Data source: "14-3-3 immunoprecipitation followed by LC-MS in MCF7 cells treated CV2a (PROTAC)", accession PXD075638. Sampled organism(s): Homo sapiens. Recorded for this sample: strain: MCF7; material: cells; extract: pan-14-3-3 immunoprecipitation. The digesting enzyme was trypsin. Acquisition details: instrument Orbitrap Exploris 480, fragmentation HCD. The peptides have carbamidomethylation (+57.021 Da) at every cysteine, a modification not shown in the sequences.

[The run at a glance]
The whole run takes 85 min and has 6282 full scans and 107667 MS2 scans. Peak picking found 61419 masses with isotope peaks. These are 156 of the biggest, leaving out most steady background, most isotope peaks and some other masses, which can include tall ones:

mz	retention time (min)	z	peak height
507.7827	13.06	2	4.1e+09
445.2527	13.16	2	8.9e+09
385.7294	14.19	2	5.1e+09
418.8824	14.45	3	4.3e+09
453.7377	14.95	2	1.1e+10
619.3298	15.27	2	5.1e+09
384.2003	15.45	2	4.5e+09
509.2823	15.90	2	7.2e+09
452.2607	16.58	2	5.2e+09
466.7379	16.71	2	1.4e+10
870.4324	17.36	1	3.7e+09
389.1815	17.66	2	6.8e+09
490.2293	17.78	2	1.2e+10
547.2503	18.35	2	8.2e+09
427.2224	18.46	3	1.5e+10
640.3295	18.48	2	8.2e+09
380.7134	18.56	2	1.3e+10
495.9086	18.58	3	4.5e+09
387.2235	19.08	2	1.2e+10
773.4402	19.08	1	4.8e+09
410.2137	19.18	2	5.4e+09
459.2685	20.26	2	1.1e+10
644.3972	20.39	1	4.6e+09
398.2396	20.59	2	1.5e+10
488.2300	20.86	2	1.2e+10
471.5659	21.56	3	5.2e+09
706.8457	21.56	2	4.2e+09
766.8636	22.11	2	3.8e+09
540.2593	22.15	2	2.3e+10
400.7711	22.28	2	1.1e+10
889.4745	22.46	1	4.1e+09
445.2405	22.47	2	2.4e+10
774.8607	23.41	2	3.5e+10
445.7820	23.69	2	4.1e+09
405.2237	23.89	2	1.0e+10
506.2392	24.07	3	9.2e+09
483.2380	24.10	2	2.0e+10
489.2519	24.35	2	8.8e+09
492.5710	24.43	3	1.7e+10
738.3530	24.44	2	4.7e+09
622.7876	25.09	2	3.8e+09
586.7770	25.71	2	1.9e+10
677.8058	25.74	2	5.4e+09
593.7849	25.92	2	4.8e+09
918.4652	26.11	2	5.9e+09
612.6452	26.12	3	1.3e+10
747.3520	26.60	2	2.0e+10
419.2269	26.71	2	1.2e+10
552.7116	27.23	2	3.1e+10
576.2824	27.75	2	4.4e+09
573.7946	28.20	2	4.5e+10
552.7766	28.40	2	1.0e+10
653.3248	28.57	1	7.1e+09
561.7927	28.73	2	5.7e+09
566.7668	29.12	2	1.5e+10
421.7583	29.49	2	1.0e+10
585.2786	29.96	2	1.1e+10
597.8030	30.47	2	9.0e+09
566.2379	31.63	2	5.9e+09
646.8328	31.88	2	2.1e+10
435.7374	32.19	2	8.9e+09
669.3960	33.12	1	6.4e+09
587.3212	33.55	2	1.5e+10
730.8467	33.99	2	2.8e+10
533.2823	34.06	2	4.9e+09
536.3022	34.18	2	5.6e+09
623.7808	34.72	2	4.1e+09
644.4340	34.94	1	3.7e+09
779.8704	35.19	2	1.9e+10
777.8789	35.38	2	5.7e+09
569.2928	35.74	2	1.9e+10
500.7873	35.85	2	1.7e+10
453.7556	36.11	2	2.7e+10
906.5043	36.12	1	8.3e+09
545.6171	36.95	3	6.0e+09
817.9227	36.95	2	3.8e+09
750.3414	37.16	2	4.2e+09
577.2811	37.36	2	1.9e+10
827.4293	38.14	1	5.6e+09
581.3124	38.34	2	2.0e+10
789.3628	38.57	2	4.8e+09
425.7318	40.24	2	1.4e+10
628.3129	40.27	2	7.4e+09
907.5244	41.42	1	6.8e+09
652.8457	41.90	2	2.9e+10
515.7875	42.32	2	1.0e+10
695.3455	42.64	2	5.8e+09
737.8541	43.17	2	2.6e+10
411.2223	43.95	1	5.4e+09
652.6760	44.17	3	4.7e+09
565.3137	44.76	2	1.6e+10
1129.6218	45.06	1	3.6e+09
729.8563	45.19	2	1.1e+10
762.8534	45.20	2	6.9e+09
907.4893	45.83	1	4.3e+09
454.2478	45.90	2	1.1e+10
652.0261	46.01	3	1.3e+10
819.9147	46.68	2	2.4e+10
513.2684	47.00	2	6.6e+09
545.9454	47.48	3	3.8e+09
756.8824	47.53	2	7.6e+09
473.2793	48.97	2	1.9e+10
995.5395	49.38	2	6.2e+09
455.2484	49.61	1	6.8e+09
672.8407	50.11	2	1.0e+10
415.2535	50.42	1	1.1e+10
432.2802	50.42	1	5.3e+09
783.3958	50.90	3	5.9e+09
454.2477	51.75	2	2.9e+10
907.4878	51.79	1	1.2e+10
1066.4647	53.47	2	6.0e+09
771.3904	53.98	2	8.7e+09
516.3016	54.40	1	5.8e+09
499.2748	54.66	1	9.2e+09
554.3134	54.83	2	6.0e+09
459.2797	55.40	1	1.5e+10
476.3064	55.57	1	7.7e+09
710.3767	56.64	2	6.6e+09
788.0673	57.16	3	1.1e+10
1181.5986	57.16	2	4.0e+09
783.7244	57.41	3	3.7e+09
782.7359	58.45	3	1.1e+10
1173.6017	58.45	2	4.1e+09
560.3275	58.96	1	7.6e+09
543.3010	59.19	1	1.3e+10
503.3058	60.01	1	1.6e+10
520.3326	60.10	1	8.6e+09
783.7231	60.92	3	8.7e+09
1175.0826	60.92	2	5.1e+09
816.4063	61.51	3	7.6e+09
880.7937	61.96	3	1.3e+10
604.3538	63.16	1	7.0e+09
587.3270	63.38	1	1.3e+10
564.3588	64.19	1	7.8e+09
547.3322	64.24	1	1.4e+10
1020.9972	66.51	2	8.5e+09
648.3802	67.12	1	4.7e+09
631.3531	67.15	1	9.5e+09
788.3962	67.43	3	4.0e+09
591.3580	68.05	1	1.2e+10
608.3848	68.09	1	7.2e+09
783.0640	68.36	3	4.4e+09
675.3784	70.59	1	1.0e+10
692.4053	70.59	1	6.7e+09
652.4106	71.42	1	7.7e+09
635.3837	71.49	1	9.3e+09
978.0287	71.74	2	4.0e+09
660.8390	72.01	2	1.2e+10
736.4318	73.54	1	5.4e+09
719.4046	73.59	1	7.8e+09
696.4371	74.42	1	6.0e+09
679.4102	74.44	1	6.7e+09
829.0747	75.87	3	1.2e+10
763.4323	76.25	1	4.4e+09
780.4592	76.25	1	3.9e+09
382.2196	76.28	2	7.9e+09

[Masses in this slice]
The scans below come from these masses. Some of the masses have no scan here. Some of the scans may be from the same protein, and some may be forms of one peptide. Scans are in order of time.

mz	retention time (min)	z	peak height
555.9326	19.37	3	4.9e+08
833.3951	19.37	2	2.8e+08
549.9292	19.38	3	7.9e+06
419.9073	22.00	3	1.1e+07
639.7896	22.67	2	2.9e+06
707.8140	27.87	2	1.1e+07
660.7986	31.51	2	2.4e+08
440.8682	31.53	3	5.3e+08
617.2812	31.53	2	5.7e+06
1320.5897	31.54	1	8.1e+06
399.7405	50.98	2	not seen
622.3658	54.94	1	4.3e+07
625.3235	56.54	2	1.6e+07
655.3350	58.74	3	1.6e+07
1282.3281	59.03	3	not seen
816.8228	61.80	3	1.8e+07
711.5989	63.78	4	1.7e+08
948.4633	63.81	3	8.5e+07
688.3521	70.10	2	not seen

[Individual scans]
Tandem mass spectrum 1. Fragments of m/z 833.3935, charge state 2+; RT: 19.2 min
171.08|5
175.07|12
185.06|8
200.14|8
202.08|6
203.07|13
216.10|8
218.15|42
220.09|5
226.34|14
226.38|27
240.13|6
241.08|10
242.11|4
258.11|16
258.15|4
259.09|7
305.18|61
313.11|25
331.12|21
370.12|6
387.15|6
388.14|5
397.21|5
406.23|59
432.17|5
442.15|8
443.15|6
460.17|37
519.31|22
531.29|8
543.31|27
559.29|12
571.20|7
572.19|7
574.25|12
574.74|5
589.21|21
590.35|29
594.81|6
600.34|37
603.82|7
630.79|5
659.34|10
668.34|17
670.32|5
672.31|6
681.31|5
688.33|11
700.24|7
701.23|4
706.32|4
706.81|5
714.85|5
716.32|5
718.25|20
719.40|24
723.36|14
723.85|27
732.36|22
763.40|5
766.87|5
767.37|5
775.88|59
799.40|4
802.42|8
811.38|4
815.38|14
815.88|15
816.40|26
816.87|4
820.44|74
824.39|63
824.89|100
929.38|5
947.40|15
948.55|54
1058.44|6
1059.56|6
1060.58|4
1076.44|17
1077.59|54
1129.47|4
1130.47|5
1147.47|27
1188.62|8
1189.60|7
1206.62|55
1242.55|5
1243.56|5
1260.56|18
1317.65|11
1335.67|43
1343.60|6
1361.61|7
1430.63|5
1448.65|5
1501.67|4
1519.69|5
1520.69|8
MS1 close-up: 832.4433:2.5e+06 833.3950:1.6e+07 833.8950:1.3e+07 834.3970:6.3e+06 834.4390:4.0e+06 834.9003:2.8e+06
Labelled peaks: 175.07 -> a2, 185.06 -> b2-H2O, 200.14 -> y2-H2O, 203.07 -> b2, 216.10 -> int. SQ, 218.15 -> y2, 240.13 -> int. EK-H2O, 258.11 -> int. QE, 258.15 -> int. EK, 305.18 -> y3, 313.11 -> b3-H2O, 331.12 -> b3, 370.12 -> int. EEE-H2O, 388.14 -> int. EEE, 406.23 -> y4, 432.17 -> a4, 442.15 -> b4-H2O, 443.15 -> b4-NH3, 460.17 -> b4, 519.31 -> y5, 571.20 -> b5-H2O, 572.19 -> b5-NH3, 574.25 -> b10 2+, 589.21 -> b5, 590.35 -> y6, 594.81 -> y11-H2O 2+, 603.82 -> y11 2+, 630.79 -> b11 2+, 659.34 -> y12-H2O 2+, 668.34 -> y12 2+, 681.31 -> b12 2+, 700.24 -> b6-H2O, 701.23 -> b6-NH3, 718.25 -> b6, 719.40 -> y7, 723.36 -> y13-H2O 2+, 723.85 -> y13-NH3 2+, 732.36 -> y13 2+, 766.87 -> y14-H2O 2+, 767.37 -> y14-NH3 2+, 775.88 -> y14 2+, 820.44 -> y8, 824.39 -> prec-H2O 2+, 824.89 -> prec-NH3 2+, 929.38 -> b8-H2O, 947.40 -> b8, 1076.44 -> b9, 1129.47 -> b10-H2O, 1130.47 -> b10-H2O isotope, 1147.47 -> b10, 1188.62 -> y11-H2O, 1189.60 -> y11-NH3, 1206.62 -> y11, 1242.55 -> b11-H2O, 1243.56 -> b11-H2O isotope, 1260.56 -> b11, 1317.65 -> y12-H2O, 1335.67 -> y12, 1343.60 -> b12-H2O, 1361.61 -> b12, 1430.63 -> b13-H2O, 1448.65 -> b13, 1501.67 -> b14-H2O, 1519.69 -> b14, 1520.69 -> b14 isotope
Best candidate: DSQEEEKTEALTSAK
Confidence in the match: high
Protein: Gelsolin (GSN, P06396)

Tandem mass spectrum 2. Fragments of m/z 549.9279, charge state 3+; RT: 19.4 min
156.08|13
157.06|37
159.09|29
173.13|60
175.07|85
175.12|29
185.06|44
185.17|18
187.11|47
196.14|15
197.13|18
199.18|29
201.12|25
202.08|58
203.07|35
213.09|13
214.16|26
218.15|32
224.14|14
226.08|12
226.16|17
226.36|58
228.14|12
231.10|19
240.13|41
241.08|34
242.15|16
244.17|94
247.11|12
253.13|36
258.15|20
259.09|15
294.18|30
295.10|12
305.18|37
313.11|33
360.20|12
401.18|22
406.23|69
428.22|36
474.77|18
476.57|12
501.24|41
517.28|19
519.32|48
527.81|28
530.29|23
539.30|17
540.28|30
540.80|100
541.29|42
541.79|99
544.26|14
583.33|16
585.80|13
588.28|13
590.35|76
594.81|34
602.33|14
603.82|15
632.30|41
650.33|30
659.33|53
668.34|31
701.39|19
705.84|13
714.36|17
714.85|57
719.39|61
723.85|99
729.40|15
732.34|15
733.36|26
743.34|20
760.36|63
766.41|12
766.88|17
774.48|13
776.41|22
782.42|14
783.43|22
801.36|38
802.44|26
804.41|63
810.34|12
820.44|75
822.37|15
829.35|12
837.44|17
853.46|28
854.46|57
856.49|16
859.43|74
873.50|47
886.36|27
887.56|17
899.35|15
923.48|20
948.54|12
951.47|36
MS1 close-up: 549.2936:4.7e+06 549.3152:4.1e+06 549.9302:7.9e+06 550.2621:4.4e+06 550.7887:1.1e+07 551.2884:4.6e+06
Labelled peaks: 175.07 -> a2, 185.06 -> b2-H2O, 201.12 -> y2-NH3, 203.07 -> b2, 218.15 -> y2, 305.18 -> y3, 313.11 -> b3-H2O, 406.23 -> y4, 474.77 -> y9 2+, 519.32 -> y5, 530.29 -> y10 2+, 544.26 -> prec-NH3 3+, 585.80 -> y11-H2O 2+, 590.35 -> y6, 594.81 -> y11 2+, 650.33 -> y12-H2O 2+, 659.33 -> y12 2+, 701.39 -> y7-H2O, 714.36 -> y13-H2O 2+, 714.85 -> y13-NH3 2+, 719.39 -> y7, 766.88 -> y14 2+, 802.44 -> y8-H2O, 820.44 -> y8, 948.54 -> y9
Best candidate: DSQEEE(-18.01)KTEALTSAK
Confidence in the match: very low
Other contenders: DS(-18.01)QEEEKTEALTSAK [very low]; DSQE(-18.01)EEKTEALTSAK [very low]; DSQEE(-18.01)EKTEALTSAK [very low]
Localization is not certain.
Protein: Gelsolin (GSN, P06396)

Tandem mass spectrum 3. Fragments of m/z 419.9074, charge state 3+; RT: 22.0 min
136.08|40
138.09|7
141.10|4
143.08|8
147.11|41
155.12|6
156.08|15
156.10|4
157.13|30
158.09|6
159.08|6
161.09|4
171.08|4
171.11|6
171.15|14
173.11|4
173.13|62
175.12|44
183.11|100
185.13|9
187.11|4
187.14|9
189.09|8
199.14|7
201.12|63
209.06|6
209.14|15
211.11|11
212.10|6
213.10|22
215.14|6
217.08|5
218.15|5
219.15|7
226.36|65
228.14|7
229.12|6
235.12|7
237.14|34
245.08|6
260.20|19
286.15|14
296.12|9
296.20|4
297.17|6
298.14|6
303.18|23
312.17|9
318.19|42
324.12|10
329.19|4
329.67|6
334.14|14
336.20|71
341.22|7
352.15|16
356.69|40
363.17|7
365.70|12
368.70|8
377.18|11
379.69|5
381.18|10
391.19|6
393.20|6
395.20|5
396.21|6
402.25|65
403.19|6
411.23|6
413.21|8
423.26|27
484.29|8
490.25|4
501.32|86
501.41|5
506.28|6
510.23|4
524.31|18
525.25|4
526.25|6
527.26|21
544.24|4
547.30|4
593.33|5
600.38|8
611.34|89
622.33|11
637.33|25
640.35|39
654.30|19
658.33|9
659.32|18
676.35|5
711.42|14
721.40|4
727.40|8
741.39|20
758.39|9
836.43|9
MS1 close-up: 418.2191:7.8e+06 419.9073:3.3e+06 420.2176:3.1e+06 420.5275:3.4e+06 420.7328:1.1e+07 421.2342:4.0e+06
Labelled peaks: 158.09 -> y1-NH3, 175.12 -> y1, 209.14 -> a2, 237.14 -> b2, 286.15 -> y2-NH3, 296.20 -> int. VVP, 303.18 -> y2, 318.19 -> b3-H2O, 329.67 -> b6 2+, 336.20 -> b3, 402.25 -> y3, 484.29 -> y4-NH3, 501.32 -> y4, 547.30 -> b5, 600.38 -> y5, 658.33 -> b6, 711.42 -> y6
Best candidate: HVVPNE(-18.01)VVVQR
Confidence in the match: fairly high
Protein: Gelsolin (GSN, P06396)

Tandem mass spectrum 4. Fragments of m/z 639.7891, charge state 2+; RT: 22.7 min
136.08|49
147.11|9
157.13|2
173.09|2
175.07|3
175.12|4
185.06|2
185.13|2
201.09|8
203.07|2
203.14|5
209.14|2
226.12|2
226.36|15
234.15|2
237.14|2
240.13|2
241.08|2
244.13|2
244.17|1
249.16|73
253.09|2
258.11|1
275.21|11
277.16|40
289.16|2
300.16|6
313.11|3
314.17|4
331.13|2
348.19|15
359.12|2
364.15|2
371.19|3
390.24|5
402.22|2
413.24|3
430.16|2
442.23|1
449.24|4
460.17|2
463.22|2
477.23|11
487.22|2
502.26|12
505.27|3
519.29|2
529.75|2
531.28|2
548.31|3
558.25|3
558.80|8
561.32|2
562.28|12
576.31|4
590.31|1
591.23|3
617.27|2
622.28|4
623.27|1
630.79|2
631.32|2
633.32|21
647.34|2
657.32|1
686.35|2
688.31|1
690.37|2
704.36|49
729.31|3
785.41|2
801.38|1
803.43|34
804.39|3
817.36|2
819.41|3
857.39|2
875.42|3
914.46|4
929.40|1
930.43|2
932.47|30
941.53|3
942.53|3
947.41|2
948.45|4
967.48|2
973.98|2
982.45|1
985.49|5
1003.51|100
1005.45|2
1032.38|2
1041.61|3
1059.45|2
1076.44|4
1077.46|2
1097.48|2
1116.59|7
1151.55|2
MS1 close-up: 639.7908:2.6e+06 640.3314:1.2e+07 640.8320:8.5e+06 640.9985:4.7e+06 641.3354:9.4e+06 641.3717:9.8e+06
Compared with scan 1, this peptide measures about 387.21 Da lighter. Shared peaks include scan 1's b2, b3, b4, b8 and b9. Moved by the same mass: that scan's y6 to 203.14 (y2 here), y11 to 819.41 (y7 here), y12 to 948.45 (y8 here).
Labelled peaks: 175.07 -> a2, 185.06 -> b2-H2O, 185.13 -> y2-H2O, 203.07 -> b2, 203.14 -> y2, 313.11 -> b3-H2O, 314.17 -> y3-H2O, 331.13 -> b3, 460.17 -> b4, 529.75 -> y9-H2O 2+, 561.32 -> y5, 630.79 -> prec-H2O 2+, 690.37 -> y6, 819.41 -> y7, 929.40 -> b8-H2O, 947.41 -> b8, 948.45 -> y8, 1076.44 -> b9
Best candidate: DSQEEEKTEAL
Confidence in the match: fairly high
Protein: Gelsolin (GSN, P06396)

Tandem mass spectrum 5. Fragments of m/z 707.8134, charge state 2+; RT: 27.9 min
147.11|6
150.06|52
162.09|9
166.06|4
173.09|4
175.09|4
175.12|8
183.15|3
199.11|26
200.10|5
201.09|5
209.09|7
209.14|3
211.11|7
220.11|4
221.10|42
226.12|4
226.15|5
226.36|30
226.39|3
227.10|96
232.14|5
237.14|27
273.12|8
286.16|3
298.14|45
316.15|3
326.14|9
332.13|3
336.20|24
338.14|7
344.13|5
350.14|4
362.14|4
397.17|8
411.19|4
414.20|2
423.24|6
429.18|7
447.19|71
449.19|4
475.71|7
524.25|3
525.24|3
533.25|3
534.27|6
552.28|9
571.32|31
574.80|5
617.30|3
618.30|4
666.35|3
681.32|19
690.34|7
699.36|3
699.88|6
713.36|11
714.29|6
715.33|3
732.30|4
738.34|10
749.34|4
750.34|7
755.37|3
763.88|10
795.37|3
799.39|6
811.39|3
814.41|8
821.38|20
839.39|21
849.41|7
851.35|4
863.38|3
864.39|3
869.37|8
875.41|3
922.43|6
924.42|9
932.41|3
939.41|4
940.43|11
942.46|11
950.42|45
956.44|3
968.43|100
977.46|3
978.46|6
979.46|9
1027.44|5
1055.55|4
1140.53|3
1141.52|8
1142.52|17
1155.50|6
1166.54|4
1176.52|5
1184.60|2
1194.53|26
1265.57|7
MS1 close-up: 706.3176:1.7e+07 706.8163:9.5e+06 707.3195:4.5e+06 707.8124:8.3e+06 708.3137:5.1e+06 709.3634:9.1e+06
Labelled peaks: 150.06 -> y1, 173.09 -> int. EA-CO, 199.11 -> int. EP-CO, 201.09 -> int. EA, 209.09 -> int. EP-H2O, 209.14 -> a2, 221.10 -> y2, 227.10 -> int. EP, 237.14 -> b2, 298.14 -> int. PEA, 316.15 -> int. VSE, 332.13 -> y3-H2O, 336.20 -> b3, 350.14 -> y3, 411.19 -> b8-H2O 2+, 423.24 -> b4, 429.18 -> y4-H2O, 447.19 -> y4, 475.71 -> b9-H2O 2+, 524.25 -> b10-H2O 2+, 533.25 -> b10 2+, 534.27 -> b5-H2O, 552.28 -> b5, 681.32 -> b6, 738.34 -> b7, 811.39 -> a8, 821.38 -> b8-H2O, 839.39 -> b8, 950.42 -> b9-H2O, 968.43 -> b9, 1176.52 -> b11-H2O, 1194.53 -> b11, 1265.57 -> b12
Best candidate: VHVSEEGTEPEAM
Confidence in the match: high
Protein: Gelsolin (GSN, P06396)

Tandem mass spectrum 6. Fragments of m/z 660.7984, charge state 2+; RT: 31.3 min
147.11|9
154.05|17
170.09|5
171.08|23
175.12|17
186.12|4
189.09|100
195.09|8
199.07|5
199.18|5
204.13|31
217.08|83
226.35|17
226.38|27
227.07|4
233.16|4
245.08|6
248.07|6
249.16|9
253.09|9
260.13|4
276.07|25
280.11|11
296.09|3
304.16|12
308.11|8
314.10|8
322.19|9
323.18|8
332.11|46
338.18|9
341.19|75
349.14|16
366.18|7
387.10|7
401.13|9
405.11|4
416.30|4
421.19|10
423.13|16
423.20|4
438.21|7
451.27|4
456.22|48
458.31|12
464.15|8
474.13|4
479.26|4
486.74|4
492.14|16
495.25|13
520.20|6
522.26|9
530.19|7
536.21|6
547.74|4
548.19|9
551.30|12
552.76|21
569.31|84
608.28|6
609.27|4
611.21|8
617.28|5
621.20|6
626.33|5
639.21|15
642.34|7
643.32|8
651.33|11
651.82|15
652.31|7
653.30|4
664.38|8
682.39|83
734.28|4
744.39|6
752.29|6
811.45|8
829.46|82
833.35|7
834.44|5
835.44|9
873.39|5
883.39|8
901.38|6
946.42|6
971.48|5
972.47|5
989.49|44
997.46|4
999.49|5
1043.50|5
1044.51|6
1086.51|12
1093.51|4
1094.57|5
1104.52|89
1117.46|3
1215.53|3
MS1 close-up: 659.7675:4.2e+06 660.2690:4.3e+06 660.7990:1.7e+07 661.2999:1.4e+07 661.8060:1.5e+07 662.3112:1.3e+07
Labelled peaks: 147.11 -> y1, 186.12 -> y2-H2O, 189.09 -> a2, 195.09 -> int. HG, 199.07 -> b2-H2O, 204.13 -> y2, 217.08 -> b2, 227.07 -> int. ED-H2O, 245.08 -> int. ED, 248.07 -> int. DC-CO, 253.09 -> int. DH, 276.07 -> int. DC, 280.11 -> int. CF-CO, 308.11 -> int. CF, 314.10 -> b3-H2O, 323.18 -> y3-H2O, 332.11 -> b3, 341.19 -> y3, 366.18 -> int. LDH, 423.13 -> int. DCF, 423.20 -> int. LDHG, 438.21 -> y4-H2O, 456.22 -> y4, 464.15 -> a4, 474.13 -> b4-H2O, 479.26 -> int. ILDH, 486.74 -> y8-NH3 2+, 492.14 -> b4, 495.25 -> y8 2+, 551.30 -> y5-H2O, 552.76 -> y9 2+, 569.31 -> y5, 608.28 -> y10-H2O 2+, 611.21 -> a5, 621.20 -> b5-H2O, 639.21 -> b5, 664.38 -> y6-H2O, 682.39 -> y6, 734.28 -> b6-H2O, 752.29 -> b6, 811.45 -> y7-H2O, 829.46 -> y7, 971.48 -> y8-H2O, 972.47 -> y8-NH3, 989.49 -> y8, 1086.51 -> y9-H2O, 1104.52 -> y9, 1117.46 -> b9
Best candidate: SEDCFILDHGK
Confidence in the match: high
Protein: Gelsolin (GSN, P06396)

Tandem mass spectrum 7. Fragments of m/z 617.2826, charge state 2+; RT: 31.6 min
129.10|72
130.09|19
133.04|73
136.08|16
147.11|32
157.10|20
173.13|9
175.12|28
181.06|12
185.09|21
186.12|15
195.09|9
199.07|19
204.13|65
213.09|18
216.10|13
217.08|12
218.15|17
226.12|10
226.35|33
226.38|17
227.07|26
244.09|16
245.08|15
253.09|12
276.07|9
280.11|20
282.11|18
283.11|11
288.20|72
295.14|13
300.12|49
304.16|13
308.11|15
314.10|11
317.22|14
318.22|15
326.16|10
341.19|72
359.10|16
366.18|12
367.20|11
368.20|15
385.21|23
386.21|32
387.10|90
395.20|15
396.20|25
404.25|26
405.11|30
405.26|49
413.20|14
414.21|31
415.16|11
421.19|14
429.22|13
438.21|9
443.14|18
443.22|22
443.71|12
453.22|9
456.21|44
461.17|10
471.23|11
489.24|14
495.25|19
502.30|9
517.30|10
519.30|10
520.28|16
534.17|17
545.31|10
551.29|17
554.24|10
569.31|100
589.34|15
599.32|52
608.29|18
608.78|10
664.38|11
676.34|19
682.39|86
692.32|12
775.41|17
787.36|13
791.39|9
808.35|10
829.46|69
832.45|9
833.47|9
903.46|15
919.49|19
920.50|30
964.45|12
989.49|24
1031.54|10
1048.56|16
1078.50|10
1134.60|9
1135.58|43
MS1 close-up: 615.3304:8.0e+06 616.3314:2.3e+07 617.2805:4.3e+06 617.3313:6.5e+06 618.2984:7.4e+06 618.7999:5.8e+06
Relative to scan 6, the neutral mass is about 87.03 Da lighter. The two peak together, so the shorter may have broken off the longer in the ion source. Recurring here: scan 6's y1, y2, y3, y5, y6, y7, y8 and y8 2+. Moved by the same mass: that scan's b3 to 245.08 (b2 here), b4 to 405.11 (b3 here).
Labelled peaks: 129.10 -> y1-H2O, 130.09 -> y1-NH3, 133.04 -> imm. C(cam), 147.11 -> y1, 186.12 -> y2-H2O, 204.13 -> y2, 227.07 -> b2-H2O, 245.08 -> b2, 341.19 -> y3, 366.18 -> int. LDH, 387.10 -> b3-H2O, 405.11 -> b3, 438.21 -> y4-H2O, 495.25 -> y8 2+, 534.17 -> b4-H2O, 551.29 -> y5-H2O, 569.31 -> y5, 664.38 -> y6-H2O, 682.39 -> y6, 829.46 -> y7, 989.49 -> y8
Best candidate: EDCFILDHGK
Confidence in the match: high
Protein: Gelsolin (GSN, P06396)

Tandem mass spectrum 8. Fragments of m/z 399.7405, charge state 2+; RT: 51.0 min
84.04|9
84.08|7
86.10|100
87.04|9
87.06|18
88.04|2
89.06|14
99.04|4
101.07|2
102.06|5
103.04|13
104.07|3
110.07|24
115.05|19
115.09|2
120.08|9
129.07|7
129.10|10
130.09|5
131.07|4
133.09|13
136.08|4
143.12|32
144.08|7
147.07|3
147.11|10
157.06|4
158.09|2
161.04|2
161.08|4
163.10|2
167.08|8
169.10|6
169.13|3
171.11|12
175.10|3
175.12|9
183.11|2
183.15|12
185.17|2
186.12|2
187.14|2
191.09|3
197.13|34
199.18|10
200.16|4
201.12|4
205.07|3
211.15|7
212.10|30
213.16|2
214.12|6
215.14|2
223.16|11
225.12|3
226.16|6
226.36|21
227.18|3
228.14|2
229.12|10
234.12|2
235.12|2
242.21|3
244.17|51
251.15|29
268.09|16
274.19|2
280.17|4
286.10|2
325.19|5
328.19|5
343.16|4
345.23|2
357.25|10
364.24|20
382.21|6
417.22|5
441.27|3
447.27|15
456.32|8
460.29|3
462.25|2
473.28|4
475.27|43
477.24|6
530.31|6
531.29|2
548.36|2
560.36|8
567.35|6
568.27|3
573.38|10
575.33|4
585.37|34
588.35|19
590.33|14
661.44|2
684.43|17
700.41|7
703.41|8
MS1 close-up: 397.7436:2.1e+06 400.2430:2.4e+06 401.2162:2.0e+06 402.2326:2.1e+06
Labelled peaks: 84.04 -> imm. E-H2O, 84.08 -> imm. K-NH3, 86.10 -> imm. L/I, 87.06 -> a1, 102.06 -> imm. E, 115.05 -> b1, 129.10 -> y1-H2O, 130.09 -> y1-NH3, 147.11 -> y1, 186.12 -> a2, 214.12 -> b2, 226.16 -> y2-H2O, 244.17 -> y2, 328.19 -> int. VEV, 343.16 -> b3, 357.25 -> y3, 441.27 -> int. VEVL, 456.32 -> y4, 567.35 -> y5-H2O, 585.37 -> y5, 684.43 -> y6
Best candidate: (+43.01)-AVEVLPK
Confidence in the match: fairly high
Protein: Gelsolin (GSN, P06396)

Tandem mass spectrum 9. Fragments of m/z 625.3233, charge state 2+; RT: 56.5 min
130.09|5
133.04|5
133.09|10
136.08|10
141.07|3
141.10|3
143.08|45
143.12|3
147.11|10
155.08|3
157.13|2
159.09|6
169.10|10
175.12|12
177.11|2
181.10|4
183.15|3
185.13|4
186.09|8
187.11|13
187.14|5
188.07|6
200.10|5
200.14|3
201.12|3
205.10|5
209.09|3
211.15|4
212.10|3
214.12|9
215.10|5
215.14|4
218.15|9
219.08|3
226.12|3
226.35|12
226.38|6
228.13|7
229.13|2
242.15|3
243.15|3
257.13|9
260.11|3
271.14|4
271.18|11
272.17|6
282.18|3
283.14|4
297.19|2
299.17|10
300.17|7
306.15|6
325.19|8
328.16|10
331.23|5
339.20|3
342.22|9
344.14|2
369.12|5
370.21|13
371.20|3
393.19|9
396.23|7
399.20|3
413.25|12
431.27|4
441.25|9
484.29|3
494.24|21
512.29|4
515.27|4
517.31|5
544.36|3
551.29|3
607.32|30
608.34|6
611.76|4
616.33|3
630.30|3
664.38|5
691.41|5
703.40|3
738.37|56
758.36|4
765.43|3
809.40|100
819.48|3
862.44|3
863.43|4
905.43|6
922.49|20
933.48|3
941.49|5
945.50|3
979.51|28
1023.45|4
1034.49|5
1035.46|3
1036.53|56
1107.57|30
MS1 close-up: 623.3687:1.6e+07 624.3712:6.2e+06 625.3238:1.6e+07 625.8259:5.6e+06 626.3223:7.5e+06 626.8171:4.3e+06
Labelled peaks: 143.08 -> b2, 157.13 -> int. LA-CO, 175.12 -> y1, 185.13 -> int. LA, 186.09 -> int. AGG, 187.14 -> int. LT-CO, 200.10 -> int. AAG, 214.12 -> b3, 215.14 -> int. LT, 219.08 -> int. SM, 228.13 -> int. GGL, 242.15 -> int. GLA, 243.15 -> a4, 257.13 -> int. AAGG, 271.14 -> b4, 299.17 -> int. AGGL, 300.17 -> a5, 328.16 -> b5, 393.19 -> y3, 413.25 -> a6, 441.25 -> b6, 494.24 -> y4, 607.32 -> y5, 738.37 -> y6, 809.40 -> y7, 922.49 -> y8, 979.51 -> y9, 1036.53 -> y10, 1107.57 -> y11
Best candidate: AAAGGLAMLTSMR
Confidence in the match: high
Protein: Protein unc-45 homolog A (UNC45A, Q9H3U1)

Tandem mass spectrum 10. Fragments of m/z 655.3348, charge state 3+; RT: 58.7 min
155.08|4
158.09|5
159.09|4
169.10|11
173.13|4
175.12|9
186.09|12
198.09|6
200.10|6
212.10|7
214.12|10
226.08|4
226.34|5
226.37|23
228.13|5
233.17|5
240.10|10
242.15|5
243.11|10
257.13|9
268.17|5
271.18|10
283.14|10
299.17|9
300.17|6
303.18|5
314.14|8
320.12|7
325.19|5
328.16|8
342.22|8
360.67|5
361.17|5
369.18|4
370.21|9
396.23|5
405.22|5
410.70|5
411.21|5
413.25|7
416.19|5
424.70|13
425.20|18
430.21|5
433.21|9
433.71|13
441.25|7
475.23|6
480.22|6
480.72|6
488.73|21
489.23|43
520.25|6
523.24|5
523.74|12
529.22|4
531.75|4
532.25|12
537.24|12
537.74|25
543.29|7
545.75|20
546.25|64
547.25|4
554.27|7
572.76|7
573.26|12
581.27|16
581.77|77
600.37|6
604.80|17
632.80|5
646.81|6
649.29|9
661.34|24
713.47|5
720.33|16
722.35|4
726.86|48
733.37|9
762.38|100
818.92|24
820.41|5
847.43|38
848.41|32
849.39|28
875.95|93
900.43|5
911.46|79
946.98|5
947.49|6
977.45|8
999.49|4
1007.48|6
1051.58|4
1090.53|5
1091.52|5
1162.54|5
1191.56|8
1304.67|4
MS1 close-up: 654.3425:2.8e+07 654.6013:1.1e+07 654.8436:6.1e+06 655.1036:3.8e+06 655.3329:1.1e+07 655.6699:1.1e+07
Compared with scan 9, the neutral mass is about 714.35 Da heavier. The peaks in common include that scan's b3, b5, b6 and y1.
Labelled peaks: 158.09 -> y1-NH3, 175.12 -> y1, 186.09 -> int. AGG, 200.10 -> int. AAG, 214.12 -> b3, 228.13 -> int. GGL, 242.15 -> int. GLA, 257.13 -> int. AAGG, 299.17 -> int. AGGL, 300.17 -> a5, 328.16 -> b5, 413.25 -> a6, 433.21 -> int. MLTS, 441.25 -> b6, 554.27 -> y9 2+, 604.80 -> y10 2+, 661.34 -> y11 2+, 726.86 -> y12 2+, 733.37 -> y6, 762.38 -> y13 2+, 818.92 -> y14 2+, 847.43 -> y15 2+, 875.95 -> y16 2+, 911.46 -> y17 2+, 946.98 -> y18 2+, 947.49 -> y18 2+ isotope, 1090.53 -> y9-NH3, 1191.56 -> y10-NH3
Best candidate: AAAGGLAMLTSMRPTLCSR
Confidence in the match: high
Protein: Protein unc-45 homolog A (UNC45A, Q9H3U1)

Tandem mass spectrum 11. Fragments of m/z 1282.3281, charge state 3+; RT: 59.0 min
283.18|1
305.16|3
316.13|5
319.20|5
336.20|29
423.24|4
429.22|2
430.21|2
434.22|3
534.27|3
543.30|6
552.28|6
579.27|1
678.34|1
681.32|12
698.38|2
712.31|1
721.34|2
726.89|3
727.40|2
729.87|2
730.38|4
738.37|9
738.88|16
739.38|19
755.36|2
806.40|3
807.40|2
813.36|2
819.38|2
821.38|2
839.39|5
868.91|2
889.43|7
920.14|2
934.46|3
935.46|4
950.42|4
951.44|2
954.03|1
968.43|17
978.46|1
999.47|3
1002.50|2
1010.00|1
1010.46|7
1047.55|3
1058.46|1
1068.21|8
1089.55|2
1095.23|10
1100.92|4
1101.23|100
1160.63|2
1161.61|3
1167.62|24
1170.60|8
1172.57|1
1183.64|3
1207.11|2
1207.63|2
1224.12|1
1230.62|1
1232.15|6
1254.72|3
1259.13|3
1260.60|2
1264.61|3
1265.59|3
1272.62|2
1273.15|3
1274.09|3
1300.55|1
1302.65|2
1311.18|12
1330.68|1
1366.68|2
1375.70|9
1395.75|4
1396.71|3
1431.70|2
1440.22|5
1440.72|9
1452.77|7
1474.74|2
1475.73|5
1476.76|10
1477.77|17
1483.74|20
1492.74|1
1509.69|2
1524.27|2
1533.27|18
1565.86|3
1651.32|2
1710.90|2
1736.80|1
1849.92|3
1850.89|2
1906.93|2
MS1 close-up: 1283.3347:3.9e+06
Labelled peaks: 283.18 -> int. GPK, 319.20 -> y3, 434.22 -> y4, 698.38 -> y14 2+, 721.34 -> y7, 726.89 -> y15 2+, 889.43 -> y9, 1002.50 -> y10, 1167.62 -> y23 2+, 1170.60 -> y12, 1232.15 -> y24 2+, 1264.61 -> b12-NH3, 1302.65 -> y26-NH3 2+, 1311.18 -> y26 2+, 1366.68 -> y27-H2O 2+, 1375.70 -> y27 2+, 1395.75 -> y14, 1431.70 -> y28-NH3 2+, 1440.22 -> y28 2+, 1440.72 -> y28 2+ isotope, 1452.77 -> y15, 1474.74 -> y29-H2O 2+, 1483.74 -> y29 2+, 1524.27 -> y30-H2O 2+, 1533.27 -> y30 2+, 1565.86 -> y16, 1849.92 -> b36 2+
Best candidate: SGRARVH(+15.99)VSEEGTEPEAMLQVLGPKPALPAGTEDTAK
Confidence in the match: fairly high
Protein: Gelsolin (GSN, P06396)

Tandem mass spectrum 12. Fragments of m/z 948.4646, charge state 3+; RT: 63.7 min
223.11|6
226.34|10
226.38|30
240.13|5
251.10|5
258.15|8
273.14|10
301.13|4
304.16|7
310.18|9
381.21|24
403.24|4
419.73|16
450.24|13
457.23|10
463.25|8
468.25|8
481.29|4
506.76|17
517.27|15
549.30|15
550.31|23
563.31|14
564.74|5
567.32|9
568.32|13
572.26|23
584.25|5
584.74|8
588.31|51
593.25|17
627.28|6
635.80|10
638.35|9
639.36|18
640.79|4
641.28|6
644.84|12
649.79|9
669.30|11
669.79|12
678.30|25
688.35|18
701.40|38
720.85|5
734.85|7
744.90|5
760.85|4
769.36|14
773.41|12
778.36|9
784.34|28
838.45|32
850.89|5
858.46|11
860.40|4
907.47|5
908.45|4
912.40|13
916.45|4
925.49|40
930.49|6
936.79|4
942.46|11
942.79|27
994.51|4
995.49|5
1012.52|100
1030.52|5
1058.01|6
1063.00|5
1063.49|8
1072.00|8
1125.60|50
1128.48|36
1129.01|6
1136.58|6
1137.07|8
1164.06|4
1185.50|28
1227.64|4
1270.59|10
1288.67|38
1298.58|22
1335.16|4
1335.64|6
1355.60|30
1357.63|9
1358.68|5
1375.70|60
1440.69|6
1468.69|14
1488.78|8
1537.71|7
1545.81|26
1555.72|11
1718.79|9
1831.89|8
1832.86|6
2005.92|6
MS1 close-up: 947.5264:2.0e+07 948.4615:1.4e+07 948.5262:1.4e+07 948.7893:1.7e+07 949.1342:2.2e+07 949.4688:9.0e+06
Labelled peaks: 223.11 -> int. SY-CO, 240.13 -> int. GLS-H2O, 251.10 -> int. SY, 258.15 -> int. GLS, 273.14 -> a2, 301.13 -> b2, 304.16 -> y2, 419.73 -> y7 2+, 457.23 -> b3, 463.25 -> y8 2+, 506.76 -> y9 2+, 517.27 -> y4, 563.31 -> y10 2+, 564.74 -> b9 2+, 572.26 -> b4, 584.25 -> b10-H2O 2+, 584.74 -> b10-NH3 2+, 588.31 -> y5, 593.25 -> b10 2+, 640.79 -> b11-H2O 2+, 641.28 -> b11-NH3 2+, 644.84 -> y11 2+, 649.79 -> b11 2+, 669.79 -> b12-NH3 2+, 678.30 -> b12 2+, 688.35 -> y12 2+, 701.40 -> y6, 734.85 -> b13 2+, 744.90 -> y13 2+, 769.36 -> b14-H2O 2+, 773.41 -> y14 2+, 778.36 -> b14 2+, 784.34 -> b6, 838.45 -> y7, 850.89 -> b15-H2O 2+, 858.46 -> y16 2+, 907.47 -> y8-H2O, 912.40 -> b7, 925.49 -> y8, 942.46 -> prec-H2O 3+, 942.79 -> prec-NH3 3+, 994.51 -> y9-H2O, 995.49 -> y9-NH3, 1012.52 -> y9, 1030.52 -> y19 2+, 1063.00 -> b19-H2O 2+, 1063.49 -> b19-NH3 2+, 1072.00 -> b19 2+, 1125.60 -> y10, 1128.48 -> b9, 1136.58 -> y21 2+, 1137.07 -> y21 2+ isotope, 1164.06 -> b21 2+, 1185.50 -> b10, 1288.67 -> y11, 1298.58 -> b11, 1355.60 -> b12, 1358.68 -> y12-NH3, 1375.70 -> y12, 1440.69 -> a13, 1468.69 -> b13, 1488.78 -> y13, 1537.71 -> b14-H2O, 1545.81 -> y14, 1555.72 -> b14, 1718.79 -> b15, 2005.92 -> b18
Best candidate: NWRDPDQTDGLGLSYLSSHIANVER
Confidence in the match: high
Protein: Gelsolin (GSN, P06396)

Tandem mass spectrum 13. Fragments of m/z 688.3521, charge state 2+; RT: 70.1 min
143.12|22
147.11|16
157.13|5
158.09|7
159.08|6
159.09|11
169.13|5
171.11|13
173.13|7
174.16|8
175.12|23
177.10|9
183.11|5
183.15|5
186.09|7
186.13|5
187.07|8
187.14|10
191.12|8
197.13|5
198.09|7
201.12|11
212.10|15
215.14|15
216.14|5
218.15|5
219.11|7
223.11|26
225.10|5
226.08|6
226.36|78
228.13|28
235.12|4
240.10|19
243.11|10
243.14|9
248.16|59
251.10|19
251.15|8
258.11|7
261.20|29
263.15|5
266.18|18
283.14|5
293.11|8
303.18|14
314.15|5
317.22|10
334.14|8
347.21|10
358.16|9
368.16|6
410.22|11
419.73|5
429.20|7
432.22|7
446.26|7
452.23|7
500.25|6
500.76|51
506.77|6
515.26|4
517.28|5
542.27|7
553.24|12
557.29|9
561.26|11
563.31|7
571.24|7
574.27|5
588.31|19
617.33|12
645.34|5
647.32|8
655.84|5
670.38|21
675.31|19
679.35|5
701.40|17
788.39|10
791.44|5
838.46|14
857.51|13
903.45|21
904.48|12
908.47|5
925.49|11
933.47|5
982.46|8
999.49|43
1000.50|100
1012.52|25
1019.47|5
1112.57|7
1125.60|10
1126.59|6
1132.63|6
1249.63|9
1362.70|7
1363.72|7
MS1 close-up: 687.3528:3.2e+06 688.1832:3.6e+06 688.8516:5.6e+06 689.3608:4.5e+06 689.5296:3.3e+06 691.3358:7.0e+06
Against scan 12, the neutral mass is about 1467.68 Da lighter. The peaks in common include scan 12's y6, y7, y7 2+, y8, y9, y9 2+, y10 and y10 2+. Shifted by that mass: that scan's b15 to 251.10 (b2 here).
Labelled peaks: 158.09 -> y1-NH3, 175.12 -> y1, 223.11 -> a2, 251.10 -> b2, 419.73 -> y7 2+, 500.25 -> y4-NH3, 506.77 -> y9 2+, 517.28 -> y4, 563.31 -> y10 2+, 588.31 -> y5, 647.32 -> a6, 675.31 -> b6, 679.35 -> prec-H2O 2+, 701.40 -> y6, 788.39 -> b7, 838.46 -> y7, 908.47 -> y8-NH3, 925.49 -> y8, 1012.52 -> y9, 1125.60 -> y10
Best candidate: SYLSSHIANVER
Confidence in the match: high
Protein: Gelsolin (GSN, P06396)

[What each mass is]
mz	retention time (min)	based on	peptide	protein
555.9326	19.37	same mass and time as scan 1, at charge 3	DSQEEEKTEALTSAK	GSN
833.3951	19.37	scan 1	DSQEEEKTEALTSAK	GSN
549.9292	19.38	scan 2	DSQEEE(-18.01)KTEALTSAK (site uncertain)	GSN
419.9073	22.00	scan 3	HVVPNE(-18.01)VVVQR	GSN
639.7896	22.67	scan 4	DSQEEEKTEAL	GSN
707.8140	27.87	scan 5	VHVSEEGTEPEAM	GSN
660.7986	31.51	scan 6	SEDCFILDHGK	GSN
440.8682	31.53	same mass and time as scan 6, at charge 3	SEDCFILDHGK	GSN
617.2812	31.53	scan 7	EDCFILDHGK	GSN
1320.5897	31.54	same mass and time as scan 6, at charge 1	SEDCFILDHGK	GSN
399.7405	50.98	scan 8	(+43.01)-AVEVLPK	GSN
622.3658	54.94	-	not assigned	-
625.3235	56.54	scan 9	AAAGGLAMLTSMR	UNC45A
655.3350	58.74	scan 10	AAAGGLAMLTSMRPTLCSR	UNC45A
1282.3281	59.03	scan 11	SGRARVH(+15.99)VSEEGTEPEAMLQVLGPKPALPAGTEDTAK	GSN
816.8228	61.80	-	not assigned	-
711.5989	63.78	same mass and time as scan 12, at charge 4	NWRDPDQTDGLGLSYLSSHIANVER	GSN
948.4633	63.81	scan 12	NWRDPDQTDGLGLSYLSSHIANVER	GSN
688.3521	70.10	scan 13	SYLSSHIANVER	GSN

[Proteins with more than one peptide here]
- Scans 1, 2, 3, 4, 5, 6, 7, 8, 11, 12 and 13: 10 peptides of Gelsolin (GSN, P06396). These scans cover residues 178-188, 253-289, 328-338, 395-419, 578-584 and 714-728 of its 782 residues.
- Scans 9 and 10: 2 peptides of Protein unc-45 homolog A (UNC45A, Q9H3U1). These scans cover residues 837-855 of its 944 residues.